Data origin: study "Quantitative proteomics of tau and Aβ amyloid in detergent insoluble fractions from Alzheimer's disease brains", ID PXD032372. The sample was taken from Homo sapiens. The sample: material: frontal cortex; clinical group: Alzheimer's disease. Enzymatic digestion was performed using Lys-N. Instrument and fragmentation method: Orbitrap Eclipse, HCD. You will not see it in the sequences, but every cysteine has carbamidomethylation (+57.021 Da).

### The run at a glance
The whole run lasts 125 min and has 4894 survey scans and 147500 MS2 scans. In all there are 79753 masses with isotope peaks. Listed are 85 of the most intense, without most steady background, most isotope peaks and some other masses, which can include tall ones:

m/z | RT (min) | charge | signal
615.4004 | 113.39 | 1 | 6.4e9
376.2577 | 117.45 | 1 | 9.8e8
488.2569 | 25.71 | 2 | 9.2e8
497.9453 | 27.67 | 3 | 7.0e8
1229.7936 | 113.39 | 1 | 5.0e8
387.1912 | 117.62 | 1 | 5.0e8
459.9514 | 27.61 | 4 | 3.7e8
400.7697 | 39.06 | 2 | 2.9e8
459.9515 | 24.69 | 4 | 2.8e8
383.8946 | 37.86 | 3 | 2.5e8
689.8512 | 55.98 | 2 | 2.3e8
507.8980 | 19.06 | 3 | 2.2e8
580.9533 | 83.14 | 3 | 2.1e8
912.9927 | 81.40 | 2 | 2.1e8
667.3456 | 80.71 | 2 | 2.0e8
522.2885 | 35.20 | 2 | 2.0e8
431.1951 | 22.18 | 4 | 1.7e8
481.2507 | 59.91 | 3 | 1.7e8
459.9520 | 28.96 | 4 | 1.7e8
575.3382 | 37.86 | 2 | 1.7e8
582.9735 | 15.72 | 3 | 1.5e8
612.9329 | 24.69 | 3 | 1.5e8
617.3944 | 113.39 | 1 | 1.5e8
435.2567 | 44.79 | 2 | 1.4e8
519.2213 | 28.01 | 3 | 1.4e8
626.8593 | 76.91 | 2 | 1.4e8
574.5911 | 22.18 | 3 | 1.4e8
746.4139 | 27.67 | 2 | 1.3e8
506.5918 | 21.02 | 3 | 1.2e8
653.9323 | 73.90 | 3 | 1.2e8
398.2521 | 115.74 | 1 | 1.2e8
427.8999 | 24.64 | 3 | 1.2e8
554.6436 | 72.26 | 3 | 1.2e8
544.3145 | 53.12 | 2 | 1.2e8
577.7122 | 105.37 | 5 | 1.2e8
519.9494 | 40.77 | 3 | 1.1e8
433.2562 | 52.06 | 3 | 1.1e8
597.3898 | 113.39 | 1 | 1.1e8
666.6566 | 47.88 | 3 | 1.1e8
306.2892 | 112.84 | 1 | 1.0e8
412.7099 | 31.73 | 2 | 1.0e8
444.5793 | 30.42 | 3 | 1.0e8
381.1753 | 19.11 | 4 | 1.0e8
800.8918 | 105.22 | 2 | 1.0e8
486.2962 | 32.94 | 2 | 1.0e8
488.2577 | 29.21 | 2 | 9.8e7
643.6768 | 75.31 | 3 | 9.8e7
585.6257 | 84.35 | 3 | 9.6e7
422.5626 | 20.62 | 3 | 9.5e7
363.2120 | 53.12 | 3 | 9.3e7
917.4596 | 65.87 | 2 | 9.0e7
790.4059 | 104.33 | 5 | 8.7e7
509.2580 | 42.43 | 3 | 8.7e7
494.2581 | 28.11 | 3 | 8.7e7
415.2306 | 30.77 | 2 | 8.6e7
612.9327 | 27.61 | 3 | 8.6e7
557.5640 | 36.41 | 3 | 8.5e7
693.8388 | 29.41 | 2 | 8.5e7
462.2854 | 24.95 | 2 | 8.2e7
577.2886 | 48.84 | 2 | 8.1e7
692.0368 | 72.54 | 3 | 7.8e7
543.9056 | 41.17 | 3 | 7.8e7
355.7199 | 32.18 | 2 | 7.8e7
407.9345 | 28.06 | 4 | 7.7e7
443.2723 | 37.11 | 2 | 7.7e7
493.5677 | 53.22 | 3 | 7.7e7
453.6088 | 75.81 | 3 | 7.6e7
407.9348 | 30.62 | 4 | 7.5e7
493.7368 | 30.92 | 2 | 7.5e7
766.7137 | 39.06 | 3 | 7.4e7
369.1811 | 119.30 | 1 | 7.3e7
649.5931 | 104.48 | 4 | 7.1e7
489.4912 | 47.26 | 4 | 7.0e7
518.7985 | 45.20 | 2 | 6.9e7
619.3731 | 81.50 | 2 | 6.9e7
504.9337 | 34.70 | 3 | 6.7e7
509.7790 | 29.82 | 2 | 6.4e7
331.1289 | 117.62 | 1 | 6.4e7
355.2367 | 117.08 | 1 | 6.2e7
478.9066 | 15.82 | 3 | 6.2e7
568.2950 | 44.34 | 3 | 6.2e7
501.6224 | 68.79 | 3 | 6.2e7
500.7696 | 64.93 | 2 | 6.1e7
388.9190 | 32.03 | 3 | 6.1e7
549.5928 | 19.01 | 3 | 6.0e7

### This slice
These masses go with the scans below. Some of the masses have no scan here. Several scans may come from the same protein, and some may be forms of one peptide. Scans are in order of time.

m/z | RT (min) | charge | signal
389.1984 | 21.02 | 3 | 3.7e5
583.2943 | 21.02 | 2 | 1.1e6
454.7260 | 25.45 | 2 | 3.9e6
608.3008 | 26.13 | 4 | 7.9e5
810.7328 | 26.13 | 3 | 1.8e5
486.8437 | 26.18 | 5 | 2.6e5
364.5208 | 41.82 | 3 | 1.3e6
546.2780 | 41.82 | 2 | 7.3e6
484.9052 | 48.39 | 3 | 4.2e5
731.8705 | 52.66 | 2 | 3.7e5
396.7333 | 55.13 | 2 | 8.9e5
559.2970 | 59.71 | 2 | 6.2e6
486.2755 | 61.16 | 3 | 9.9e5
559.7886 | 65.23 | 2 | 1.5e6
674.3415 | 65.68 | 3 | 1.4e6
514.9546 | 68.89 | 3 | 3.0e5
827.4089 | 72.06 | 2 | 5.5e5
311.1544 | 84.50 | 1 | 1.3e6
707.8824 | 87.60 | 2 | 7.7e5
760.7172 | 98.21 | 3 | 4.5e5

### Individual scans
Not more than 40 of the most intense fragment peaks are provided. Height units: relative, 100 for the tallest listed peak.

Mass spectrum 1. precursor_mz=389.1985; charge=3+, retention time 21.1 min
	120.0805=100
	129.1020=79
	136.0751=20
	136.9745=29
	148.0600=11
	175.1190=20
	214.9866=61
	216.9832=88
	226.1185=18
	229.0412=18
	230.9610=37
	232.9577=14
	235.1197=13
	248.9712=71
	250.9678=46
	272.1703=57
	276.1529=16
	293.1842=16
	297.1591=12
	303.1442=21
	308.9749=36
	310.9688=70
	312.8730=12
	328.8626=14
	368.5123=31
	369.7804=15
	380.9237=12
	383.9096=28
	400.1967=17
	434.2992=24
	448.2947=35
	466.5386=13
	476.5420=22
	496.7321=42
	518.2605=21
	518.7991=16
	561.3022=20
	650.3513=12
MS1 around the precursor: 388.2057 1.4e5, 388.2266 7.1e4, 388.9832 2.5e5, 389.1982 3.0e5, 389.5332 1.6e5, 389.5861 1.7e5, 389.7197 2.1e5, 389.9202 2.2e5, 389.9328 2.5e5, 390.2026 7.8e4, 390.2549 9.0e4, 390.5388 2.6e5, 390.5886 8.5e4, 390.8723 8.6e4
Rank 1: KVGEFSGANKE (90%)
From: Thioredoxin (TXN, P10599)
Peak identities:
120.0805  F immonium
148.0600  y1+
276.1529  y2+
303.1442  y6++
518.2605  y5+
561.3022  b5+

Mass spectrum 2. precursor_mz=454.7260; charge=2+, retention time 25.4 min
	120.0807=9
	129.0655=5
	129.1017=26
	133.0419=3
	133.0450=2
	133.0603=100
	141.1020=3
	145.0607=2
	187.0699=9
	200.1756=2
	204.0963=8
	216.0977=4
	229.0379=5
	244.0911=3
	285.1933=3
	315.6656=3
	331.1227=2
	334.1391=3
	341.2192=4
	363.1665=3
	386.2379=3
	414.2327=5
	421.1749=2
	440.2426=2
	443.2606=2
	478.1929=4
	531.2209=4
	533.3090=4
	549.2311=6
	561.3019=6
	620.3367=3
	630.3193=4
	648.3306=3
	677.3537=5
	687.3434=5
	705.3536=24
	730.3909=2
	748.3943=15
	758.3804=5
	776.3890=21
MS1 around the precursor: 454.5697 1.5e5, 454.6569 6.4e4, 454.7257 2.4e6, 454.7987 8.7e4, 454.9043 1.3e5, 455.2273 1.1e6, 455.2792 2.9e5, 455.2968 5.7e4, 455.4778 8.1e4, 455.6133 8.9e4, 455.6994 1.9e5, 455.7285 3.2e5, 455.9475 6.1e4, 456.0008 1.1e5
Rank 1: KVGEFSGAN (99%)
From: Thioredoxin (TXN, P10599)
Peak identities:
120.0807  F immonium
129.0655  internal GA
133.0603  y1+
145.0607  internal SG
187.0699  y2-NH3+
200.1756  a2+
204.0963  y2+
216.0977  internal SGA
244.0911  y3-NH3+
285.1933  b3+
315.6656  b6-H2O++
331.1227  y4-NH3+
334.1391  internal GEF
363.1665  internal FSGA
386.2379  a4+
414.2327  b4+
478.1929  y5-NH3+
533.3090  a5+
561.3019  b5+
620.3367  a6+
630.3193  b6-H2O+
648.3306  b6+
677.3537  a7+
687.3434  b7-H2O+
705.3536  b7+
748.3943  a8+
758.3804  b8-H2O+
776.3890  b8+

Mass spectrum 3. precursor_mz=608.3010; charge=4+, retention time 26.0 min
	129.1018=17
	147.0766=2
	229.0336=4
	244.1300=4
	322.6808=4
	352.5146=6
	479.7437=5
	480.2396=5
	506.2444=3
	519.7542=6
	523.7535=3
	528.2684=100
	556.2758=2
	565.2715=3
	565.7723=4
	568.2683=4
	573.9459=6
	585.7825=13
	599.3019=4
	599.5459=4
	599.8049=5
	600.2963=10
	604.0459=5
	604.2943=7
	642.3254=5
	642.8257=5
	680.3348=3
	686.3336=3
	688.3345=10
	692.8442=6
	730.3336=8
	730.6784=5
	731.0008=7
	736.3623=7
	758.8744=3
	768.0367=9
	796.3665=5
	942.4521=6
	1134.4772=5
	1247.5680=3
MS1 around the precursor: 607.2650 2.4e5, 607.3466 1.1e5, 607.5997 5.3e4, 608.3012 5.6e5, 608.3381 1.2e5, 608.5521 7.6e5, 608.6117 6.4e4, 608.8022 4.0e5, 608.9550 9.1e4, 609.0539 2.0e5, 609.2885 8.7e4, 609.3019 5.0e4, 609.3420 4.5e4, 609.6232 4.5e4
Rank 1: KLGRCESQSTLDPGAGEARAGGGR (90%)
From: Neuronal pentraxin-1 (NPTX1, Q15818)
Peak identities:
322.6808  y7++
352.5146  y12+++
479.7437  y11++
480.2396  b8++
519.7542  y12-NH3++
523.7535  b9++
528.2684  y12++
565.2715  b10-H2O++
565.7723  b10-NH3++
585.7825  y13++
604.0459  p-NH3++++
604.2943  p-NH3++++ M+1
642.3254  y14++
642.8257  y14++ M+1
688.3345  b12++
692.8442  y15++
730.3336  y22+++
736.3623  y16++
768.0367  y23+++
942.4521  b8-NH3+

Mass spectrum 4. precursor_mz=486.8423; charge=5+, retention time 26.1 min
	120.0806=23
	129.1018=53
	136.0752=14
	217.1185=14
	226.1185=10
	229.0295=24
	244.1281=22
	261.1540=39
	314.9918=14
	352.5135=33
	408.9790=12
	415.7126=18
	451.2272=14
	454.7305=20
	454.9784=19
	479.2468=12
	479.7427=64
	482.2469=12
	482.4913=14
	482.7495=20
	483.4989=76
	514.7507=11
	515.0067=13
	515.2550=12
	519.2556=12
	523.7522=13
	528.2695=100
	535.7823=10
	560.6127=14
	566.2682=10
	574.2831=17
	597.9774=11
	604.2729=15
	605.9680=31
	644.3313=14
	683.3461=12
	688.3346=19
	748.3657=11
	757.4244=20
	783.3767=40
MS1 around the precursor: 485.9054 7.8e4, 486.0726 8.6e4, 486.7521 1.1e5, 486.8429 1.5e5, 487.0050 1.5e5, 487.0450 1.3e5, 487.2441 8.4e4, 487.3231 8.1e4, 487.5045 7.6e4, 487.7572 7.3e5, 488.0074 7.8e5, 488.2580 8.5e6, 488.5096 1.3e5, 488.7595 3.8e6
The same neutral mass as scan 3, in a different charge state and at about the same time. The peaks in common include scan 3's b9++, b12++, y11++, y12++ and y12+++.
Rank 1: KLGRCESQSTLDPGAGEARAGGGR (90%)
From: Neuronal pentraxin-1 (NPTX1, Q15818)
Peak identities:
226.1185  internal PGA
352.5135  y12+++
415.7126  y9++
451.2272  y10++
479.7427  y11++
514.7507  b9-H2O++
515.2550  b9-H2O++ M+1
519.2556  y12-H2O++
523.7522  b9++
528.2695  y12++
574.2831  b10++
605.9680  y19+++
688.3346  b12++

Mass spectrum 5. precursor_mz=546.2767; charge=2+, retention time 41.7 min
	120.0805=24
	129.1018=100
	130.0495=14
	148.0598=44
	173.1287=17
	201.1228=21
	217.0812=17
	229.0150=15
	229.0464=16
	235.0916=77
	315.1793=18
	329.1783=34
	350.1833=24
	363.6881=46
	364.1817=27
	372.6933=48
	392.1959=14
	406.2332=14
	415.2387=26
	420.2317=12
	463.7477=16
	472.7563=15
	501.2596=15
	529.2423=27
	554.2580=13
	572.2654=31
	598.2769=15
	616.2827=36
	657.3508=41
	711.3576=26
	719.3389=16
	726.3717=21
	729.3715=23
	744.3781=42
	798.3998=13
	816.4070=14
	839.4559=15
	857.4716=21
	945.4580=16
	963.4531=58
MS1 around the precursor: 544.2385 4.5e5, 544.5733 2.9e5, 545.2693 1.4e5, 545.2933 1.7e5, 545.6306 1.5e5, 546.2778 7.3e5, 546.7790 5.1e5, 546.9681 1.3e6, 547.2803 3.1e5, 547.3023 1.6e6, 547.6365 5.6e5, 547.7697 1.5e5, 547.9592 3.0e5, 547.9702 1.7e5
Rank 1: KPFFHSLSE (99%)
From: Thioredoxin (TXN, P10599)
Peak identities:
120.0805  F immonium
130.0495  y1-H2O+
148.0598  y1+
173.1287  internal SL-CO
201.1228  internal SL
217.0812  y2-H2O+
235.0916  y2+
329.1783  b5++
363.6881  b6-H2O++
364.1817  b6-NH3++
372.6933  b6++
392.1959  internal PFF
420.2317  b7-H2O++
463.7477  b8-H2O++
472.7563  b8++
554.2580  y5-H2O+
572.2654  y5+
616.2827  internal PFFHS
657.3508  b5+
719.3389  y6+
726.3717  b6-H2O+
729.3715  internal PFFHSL
744.3781  b6+
839.4559  b7-H2O+
857.4716  b7+
963.4531  y8+

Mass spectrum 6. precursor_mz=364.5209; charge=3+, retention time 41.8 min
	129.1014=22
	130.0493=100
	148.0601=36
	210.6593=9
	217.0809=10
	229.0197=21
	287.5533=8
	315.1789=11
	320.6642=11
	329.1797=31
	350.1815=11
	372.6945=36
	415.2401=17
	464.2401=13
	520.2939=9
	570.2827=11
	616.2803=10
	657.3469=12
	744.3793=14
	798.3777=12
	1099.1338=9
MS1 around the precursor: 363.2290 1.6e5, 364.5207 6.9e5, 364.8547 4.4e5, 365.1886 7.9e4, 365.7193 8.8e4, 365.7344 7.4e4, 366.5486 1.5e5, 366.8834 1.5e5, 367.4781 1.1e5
Same neutral mass as scan 5, in a different charge state and at about the same time. The peaks in common include scan 5's b5+, b5++, b6+, b6++ and y1+.
Rank 1: KPFFHSLSE (99%)
From: Thioredoxin (TXN, P10599)
Peak identities:
130.0493  y1-H2O+
148.0601  y1+
217.0809  y2-H2O+
320.6642  b5-NH3++
329.1797  b5++
372.6945  b6++
464.2401  b8-NH3++
520.2939  b4+
657.3469  b5+
744.3793  b6+

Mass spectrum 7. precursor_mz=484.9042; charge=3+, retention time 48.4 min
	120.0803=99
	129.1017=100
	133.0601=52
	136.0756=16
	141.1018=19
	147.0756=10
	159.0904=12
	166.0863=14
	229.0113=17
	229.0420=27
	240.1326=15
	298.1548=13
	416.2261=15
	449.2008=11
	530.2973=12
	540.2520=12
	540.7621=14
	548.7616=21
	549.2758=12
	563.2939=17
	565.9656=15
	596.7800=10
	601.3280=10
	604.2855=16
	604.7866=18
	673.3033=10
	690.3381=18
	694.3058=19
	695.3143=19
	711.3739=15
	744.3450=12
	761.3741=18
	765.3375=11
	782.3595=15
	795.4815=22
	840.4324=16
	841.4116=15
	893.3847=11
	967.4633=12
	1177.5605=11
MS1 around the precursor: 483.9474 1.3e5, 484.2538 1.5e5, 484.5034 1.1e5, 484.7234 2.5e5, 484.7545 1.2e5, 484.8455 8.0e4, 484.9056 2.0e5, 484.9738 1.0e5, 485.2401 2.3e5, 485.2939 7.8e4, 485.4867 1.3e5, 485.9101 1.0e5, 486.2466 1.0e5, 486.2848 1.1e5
Rank 1: KWTFEACRQIN (99%)
From: Neuronal pentraxin-1 (NPTX1, Q15818)
Peak identities:
120.0803  F immonium
133.0601  y1+
159.0904  W immonium
298.1548  b2-NH3+
416.2261  b3+
449.2008  internal TFEA
530.2973  y4+
540.2520  b8++
563.2939  b4+
604.2855  b9++
604.7866  b9++ M+1
673.3033  y5-NH3+
690.3381  y5+
744.3450  y6-NH3+
761.3741  y6+

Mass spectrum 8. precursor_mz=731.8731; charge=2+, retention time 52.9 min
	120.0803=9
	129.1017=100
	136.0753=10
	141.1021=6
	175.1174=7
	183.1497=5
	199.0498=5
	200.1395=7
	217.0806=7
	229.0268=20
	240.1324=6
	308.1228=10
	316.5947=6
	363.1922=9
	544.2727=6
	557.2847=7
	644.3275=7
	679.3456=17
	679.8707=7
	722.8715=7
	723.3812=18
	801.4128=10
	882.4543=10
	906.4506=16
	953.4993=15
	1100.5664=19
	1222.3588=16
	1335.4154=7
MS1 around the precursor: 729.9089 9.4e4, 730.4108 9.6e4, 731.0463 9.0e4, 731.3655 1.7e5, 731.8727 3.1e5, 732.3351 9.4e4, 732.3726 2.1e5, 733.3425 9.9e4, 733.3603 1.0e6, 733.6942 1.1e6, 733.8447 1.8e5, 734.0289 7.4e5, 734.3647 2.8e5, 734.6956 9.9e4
Rank 1: KAVEEPLN[Deamidated]AFKES (95%)
From: Leukocyte surface antigen CD47 (CD47, Q08722)
Peak identities:
120.0803  F immonium
200.1395  b2+
217.0806  y2-H2O+
363.1922  y3+
544.2727  internal PLN[Deamidated]AF
557.2847  b5+
679.3456  b12++
722.8715  p-H2O++
882.4543  b8+
906.4506  y8+
953.4993  b9+
1100.5664  b10+

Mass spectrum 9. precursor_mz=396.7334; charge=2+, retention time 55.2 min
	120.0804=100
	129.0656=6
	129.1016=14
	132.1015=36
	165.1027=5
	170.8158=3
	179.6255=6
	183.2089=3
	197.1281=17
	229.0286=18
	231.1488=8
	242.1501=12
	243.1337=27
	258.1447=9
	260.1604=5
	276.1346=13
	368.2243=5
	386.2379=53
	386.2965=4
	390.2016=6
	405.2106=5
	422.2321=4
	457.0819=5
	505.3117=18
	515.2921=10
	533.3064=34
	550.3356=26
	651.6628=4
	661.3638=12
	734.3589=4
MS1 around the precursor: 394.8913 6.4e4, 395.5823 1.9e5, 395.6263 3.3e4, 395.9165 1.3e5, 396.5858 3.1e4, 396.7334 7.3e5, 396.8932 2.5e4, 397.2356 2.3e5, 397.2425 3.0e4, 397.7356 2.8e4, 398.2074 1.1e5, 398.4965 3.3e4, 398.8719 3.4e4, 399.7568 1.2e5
Rank 1: KTGVFQL (50%) / something else (50%)
From: Leucine-rich repeat-containing protein 57 (LRRC57, Q8N9N7), if the peptide is right
Peak identities:
120.0804  F immonium
132.1015  y1+
242.1501  y2-H2O+
243.1337  y2-NH3+
258.1447  internal TGV
260.1604  y2+
276.1346  internal FQ
368.2243  b4-H2O+
386.2379  b4+
390.2016  y3-NH3+
405.2106  internal TGVF
505.3117  a5+
515.2921  b5-H2O+
533.3064  b5+
661.3638  b6+

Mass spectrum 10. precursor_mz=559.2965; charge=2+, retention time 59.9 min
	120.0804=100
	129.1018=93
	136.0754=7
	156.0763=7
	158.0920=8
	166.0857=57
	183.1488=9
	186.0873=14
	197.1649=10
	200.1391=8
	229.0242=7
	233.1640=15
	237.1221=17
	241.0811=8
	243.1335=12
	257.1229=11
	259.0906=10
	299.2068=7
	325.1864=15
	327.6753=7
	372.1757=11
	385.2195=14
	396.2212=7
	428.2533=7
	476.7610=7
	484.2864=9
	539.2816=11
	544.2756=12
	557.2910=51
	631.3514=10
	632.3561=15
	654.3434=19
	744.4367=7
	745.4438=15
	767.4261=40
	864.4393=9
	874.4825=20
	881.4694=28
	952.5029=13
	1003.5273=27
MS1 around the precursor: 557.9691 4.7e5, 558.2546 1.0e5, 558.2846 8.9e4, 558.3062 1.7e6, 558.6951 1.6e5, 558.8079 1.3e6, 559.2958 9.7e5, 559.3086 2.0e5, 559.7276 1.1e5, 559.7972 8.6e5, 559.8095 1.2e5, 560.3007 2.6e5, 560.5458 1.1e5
Rank 1: KAVEEPLNAF (99%)
From: Leukocyte surface antigen CD47 (CD47, Q08722)
Peak identities:
120.0804  F immonium
158.0920  internal NA-CO
166.0857  y1+
186.0873  internal NA
200.1391  b2+
237.1221  y2+
241.0811  internal EE-H2O
259.0906  internal EE
299.2068  b3+
325.1864  internal PLN
327.6753  b6++
396.2212  internal PLNA
428.2533  b4+
476.7610  b9++
539.2816  b5-H2O+
544.2756  y5-NH3+
557.2910  b5+
654.3434  b6+
767.4261  b7+
864.4393  b8-NH3+
881.4694  b8+
952.5029  b9+

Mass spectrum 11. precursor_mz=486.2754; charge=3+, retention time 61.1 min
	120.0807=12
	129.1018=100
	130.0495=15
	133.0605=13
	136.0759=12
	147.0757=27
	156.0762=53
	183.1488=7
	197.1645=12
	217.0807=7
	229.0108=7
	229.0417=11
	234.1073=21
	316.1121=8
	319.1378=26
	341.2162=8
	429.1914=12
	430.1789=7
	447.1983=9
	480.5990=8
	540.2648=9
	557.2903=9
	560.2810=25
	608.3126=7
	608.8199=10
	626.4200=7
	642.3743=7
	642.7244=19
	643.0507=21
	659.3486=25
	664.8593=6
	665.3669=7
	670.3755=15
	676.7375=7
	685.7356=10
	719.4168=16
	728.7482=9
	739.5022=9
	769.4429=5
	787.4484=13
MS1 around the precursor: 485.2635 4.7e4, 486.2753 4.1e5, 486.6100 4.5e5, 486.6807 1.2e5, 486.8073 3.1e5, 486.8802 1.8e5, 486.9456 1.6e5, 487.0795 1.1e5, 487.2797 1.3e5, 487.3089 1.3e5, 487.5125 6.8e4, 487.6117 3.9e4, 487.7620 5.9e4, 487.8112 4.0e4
Rank 1: KIEDAIKVLQYH (99%)
From: Diphosphoinositol polyphosphate phosphohydrolase 1 (NUDT3, O95989)
Peak identities:
136.0759  Y immonium
156.0762  y1+
316.1121  internal EDA
319.1378  y2+
341.2162  internal VLQ
447.1983  y3+
480.5990  p-NH3+++
540.2648  b5-NH3+
557.2903  b5+
560.2810  y4+
608.3126  y10++
608.8199  y10++ M+1
642.3743  b11-H2O++
659.3486  y5+
664.8593  y11++
665.3669  y11++ M+1
670.3755  b6+
787.4484  y6+

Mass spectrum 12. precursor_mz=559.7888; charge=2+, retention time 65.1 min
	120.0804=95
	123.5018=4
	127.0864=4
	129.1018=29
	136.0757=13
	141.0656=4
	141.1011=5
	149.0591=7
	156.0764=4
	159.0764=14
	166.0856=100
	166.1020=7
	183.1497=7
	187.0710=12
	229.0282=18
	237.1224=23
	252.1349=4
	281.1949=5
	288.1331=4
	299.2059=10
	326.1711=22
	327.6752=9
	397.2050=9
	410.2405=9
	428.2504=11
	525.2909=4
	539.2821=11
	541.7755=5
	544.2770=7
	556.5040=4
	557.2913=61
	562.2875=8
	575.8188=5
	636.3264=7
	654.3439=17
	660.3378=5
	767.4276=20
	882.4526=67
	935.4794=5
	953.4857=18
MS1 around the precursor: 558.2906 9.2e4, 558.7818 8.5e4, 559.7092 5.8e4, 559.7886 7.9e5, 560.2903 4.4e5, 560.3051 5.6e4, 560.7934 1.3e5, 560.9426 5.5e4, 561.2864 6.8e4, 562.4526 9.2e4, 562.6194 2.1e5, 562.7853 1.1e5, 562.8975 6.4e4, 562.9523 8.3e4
Relative to scan 10, the neutral mass is about 0.98 Da heavier. The peaks in common include that scan's b3+, b4+, b5+, b6+, b6++, b7+, y1+ and y2+. Shifted by that mass: that scan's b8+ to 882.4526, b9+ to 953.4857.
Rank 1: KAVEEPLN[Deamidated]AF (99%)
From: Leukocyte surface antigen CD47 (CD47, Q08722)
Peak identities:
120.0804  F immonium
159.0764  internal N[Deamidated]A-CO
166.0856  y1+
187.0710  internal N[Deamidated]A
237.1224  y2+
281.1949  b3-H2O+
299.2059  b3+
326.1711  internal PLN[Deamidated]
327.6752  b6++
397.2050  internal PLN[Deamidated]A
410.2405  b4-H2O+
428.2504  b4+
539.2821  b5-H2O+
557.2913  b5+
562.2875  y5+
636.3264  b6-H2O+
654.3439  b6+
767.4276  b7+
882.4526  b8+
935.4794  b9-H2O+
953.4857  b9+

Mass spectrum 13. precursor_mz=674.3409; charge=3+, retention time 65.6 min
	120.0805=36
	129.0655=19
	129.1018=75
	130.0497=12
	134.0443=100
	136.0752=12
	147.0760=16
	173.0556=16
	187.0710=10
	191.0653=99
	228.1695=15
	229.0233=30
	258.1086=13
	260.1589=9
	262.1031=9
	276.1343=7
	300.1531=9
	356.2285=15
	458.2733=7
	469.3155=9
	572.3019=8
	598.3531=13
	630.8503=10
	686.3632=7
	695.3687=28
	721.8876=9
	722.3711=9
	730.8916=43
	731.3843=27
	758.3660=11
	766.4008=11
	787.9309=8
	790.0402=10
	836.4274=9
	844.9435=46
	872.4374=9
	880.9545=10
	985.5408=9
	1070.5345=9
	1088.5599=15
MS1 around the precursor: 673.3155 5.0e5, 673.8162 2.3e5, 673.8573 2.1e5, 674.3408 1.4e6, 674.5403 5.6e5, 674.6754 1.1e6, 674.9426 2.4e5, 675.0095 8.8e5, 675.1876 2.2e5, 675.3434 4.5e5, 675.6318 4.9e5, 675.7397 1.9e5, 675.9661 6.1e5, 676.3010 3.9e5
Rank 1: VKQIESKTAFQEALDAAGD (99%)
From: Thioredoxin (TXN, P10599)
Peak identities:
120.0805  F immonium
129.0655  internal AG
134.0443  y1+
173.0556  y2-H2O+
187.0710  internal DA
191.0653  y2+
228.1695  b2+
258.1086  internal QE
262.1031  y3+
276.1343  internal FQ
300.1531  internal ALD
356.2285  b3+
469.3155  b4+
598.3531  b5+
630.8503  b11++
686.3632  b12-H2O++
695.3687  b12++
721.8876  b13-H2O++
722.3711  b13-NH3++
730.8916  b13++
836.4274  b15-NH3++
844.9435  b15++

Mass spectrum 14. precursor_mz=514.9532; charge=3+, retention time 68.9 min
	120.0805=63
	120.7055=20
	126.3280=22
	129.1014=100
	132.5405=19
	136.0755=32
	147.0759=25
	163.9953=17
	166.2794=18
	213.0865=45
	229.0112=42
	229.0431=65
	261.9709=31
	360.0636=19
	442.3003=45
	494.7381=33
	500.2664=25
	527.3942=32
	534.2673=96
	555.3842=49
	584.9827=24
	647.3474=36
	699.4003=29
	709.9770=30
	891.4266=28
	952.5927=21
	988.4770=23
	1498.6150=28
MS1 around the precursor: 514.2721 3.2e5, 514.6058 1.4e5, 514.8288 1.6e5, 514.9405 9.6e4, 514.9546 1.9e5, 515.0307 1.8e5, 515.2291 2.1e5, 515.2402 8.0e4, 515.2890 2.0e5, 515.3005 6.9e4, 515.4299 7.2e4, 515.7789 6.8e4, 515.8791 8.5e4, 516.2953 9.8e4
Rank 1: KLTVLPDEICNLK (90%)
From: Leucine-rich repeat-containing protein 57 (LRRC57, Q8N9N7)
Peak identities:
129.1014  y1-H2O+
442.3003  b4+
494.7381  y8++
534.2673  y4+
555.3842  b5+
647.3474  y5+
891.4266  y7+
988.4770  y8+

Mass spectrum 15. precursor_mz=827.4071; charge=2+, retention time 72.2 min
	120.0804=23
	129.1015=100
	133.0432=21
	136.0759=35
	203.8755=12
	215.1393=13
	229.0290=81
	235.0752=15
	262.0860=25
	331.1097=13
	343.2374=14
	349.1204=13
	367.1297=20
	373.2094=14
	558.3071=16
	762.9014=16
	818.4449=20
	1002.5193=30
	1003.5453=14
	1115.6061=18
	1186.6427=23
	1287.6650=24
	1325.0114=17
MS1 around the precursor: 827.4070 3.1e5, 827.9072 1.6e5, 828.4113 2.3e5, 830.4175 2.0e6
Rank 1: KLTPGEVYNLATCST (90%)
From: Neuronal pentraxin-1 (NPTX1, Q15818)
Peak identities:
133.0432  C(cam) immonium
136.0759  Y immonium
343.2374  b3+
349.1204  y3-H2O+
367.1297  y3+
558.3071  b10++
1002.5193  b9+
1115.6061  b10+
1186.6427  b11+

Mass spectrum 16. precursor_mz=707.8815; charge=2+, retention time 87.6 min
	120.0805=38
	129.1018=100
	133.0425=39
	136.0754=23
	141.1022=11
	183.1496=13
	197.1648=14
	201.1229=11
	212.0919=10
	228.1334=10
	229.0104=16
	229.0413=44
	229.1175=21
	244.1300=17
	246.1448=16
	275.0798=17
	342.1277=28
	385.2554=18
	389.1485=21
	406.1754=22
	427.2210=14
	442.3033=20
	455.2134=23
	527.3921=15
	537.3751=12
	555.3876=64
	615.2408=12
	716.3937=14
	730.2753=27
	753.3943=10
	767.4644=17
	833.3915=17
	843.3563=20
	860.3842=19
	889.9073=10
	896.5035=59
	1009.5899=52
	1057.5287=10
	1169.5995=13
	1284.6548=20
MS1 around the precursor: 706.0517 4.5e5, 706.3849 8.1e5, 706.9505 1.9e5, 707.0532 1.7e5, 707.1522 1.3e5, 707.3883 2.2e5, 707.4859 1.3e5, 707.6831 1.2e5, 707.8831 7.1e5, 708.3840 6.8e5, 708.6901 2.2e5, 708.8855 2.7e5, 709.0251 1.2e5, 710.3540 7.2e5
Against scan 14, this peptide measures about 128.09 Da lighter. Shared peaks include that scan's b4+ and b5+. Moved by the same mass: scan 14's y4+ to 406.1754 (y3+ here), y8+ to 860.3842 (y7+ here).
Rank 1: KLTVLPDEICNL (99%)
From: Leucine-rich repeat-containing protein 57 (LRRC57, Q8N9N7)
Peak identities:
133.0425  C(cam) immonium
228.1334  y2-H2O+
229.1175  y2-NH3+
246.1448  y2+
342.1277  internal PDE
389.1485  y3-NH3+
406.1754  y3+
442.3033  b4+
455.2134  internal LPDE
527.3921  a5+
537.3751  b5-H2O+
555.3876  b5+
615.2408  internal PDEIC
767.4644  b7+
843.3563  y7-NH3+
860.3842  y7+
896.5035  b8+
1009.5899  b9+

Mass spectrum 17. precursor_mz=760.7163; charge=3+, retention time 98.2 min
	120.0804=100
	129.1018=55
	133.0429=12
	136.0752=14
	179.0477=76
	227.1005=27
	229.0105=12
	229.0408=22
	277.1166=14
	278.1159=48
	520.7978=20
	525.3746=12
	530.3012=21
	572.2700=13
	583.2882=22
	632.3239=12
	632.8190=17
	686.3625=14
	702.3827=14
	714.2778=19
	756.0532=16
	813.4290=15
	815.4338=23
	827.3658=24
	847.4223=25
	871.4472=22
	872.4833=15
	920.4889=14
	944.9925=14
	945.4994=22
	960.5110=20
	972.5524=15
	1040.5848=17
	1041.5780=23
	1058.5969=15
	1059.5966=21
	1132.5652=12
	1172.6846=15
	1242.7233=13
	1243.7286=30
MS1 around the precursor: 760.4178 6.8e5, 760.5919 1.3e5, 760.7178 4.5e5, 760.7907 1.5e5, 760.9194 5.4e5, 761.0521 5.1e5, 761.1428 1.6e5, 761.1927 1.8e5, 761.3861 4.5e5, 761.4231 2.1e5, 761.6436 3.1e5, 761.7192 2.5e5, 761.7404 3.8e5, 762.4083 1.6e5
Rank 1: KGLLLSCIEDKNPCIFFEP (60%) / something else (40%)
From: 2-oxoisovalerate dehydrogenase subunit beta, mitochondrial (BCKDHB, P21953), if the peptide is right
Peak identities:
120.0804  F immonium
133.0429  C(cam) immonium
227.1005  y2-H2O+
525.3746  b5+
686.3625  b12++
871.4472  b15++
944.9925  b16++
945.4994  b16++ M+1

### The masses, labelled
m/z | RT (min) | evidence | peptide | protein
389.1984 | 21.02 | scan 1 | KVGEFSGANKE | TXN
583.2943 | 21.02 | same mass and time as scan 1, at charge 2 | KVGEFSGANKE | TXN
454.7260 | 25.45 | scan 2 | KVGEFSGAN | TXN
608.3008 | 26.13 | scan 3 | KLGRCESQSTLDPGAGEARAGGGR | NPTX1
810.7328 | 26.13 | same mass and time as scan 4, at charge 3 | KLGRCESQSTLDPGAGEARAGGGR | NPTX1
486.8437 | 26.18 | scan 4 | KLGRCESQSTLDPGAGEARAGGGR | NPTX1
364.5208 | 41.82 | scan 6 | KPFFHSLSE | TXN
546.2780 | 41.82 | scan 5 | KPFFHSLSE | TXN
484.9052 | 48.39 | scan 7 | KWTFEACRQIN | NPTX1
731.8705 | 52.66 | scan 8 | KAVEEPLN[Deamidated]AFKES | CD47
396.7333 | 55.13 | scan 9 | KTGVFQL (only a guess) | LRRC57, if the peptide is right
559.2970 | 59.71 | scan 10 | KAVEEPLNAF | CD47
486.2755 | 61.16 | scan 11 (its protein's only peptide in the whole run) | KIEDAIKVLQYH | NUDT3 (rests on one peptide)
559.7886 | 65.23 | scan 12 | KAVEEPLN[Deamidated]AF | CD47
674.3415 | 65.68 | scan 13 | VKQIESKTAFQEALDAAGD | TXN
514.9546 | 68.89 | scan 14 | KLTVLPDEICNLK | LRRC57
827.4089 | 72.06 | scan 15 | KLTPGEVYNLATCST | NPTX1
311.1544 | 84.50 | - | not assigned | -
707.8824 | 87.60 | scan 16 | KLTVLPDEICNL | LRRC57
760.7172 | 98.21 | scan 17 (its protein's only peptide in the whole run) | KGLLLSCIEDKNPCIFFEP (uncertain) | BCKDHB, if the peptide is right (rests on one peptide)

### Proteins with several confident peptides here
- Scans 1, 2, 5, 6 and 13: 4 peptides of Thioredoxin (TXN, P10599). These scans cover residues 2-20, 39-47 and 85-95 of its 105 residues.
- Scans 3, 4, 7 and 15: 3 peptides of Neuronal pentraxin-1 (NPTX1, Q15818). These scans cover residues 85-108, 385-399 and 422-432 of its 432 residues.
- Scans 8, 10 and 12: 2 peptides of Leukocyte surface antigen CD47 (CD47, Q08722). These scans cover residues 304-316 of its 323 residues.
- Scans 14 and 16: 2 peptides of Leucine-rich repeat-containing protein 57 (LRRC57, Q8N9N7). These scans cover residues 73-85 of its 239 residues. Scan 9 may belong here too.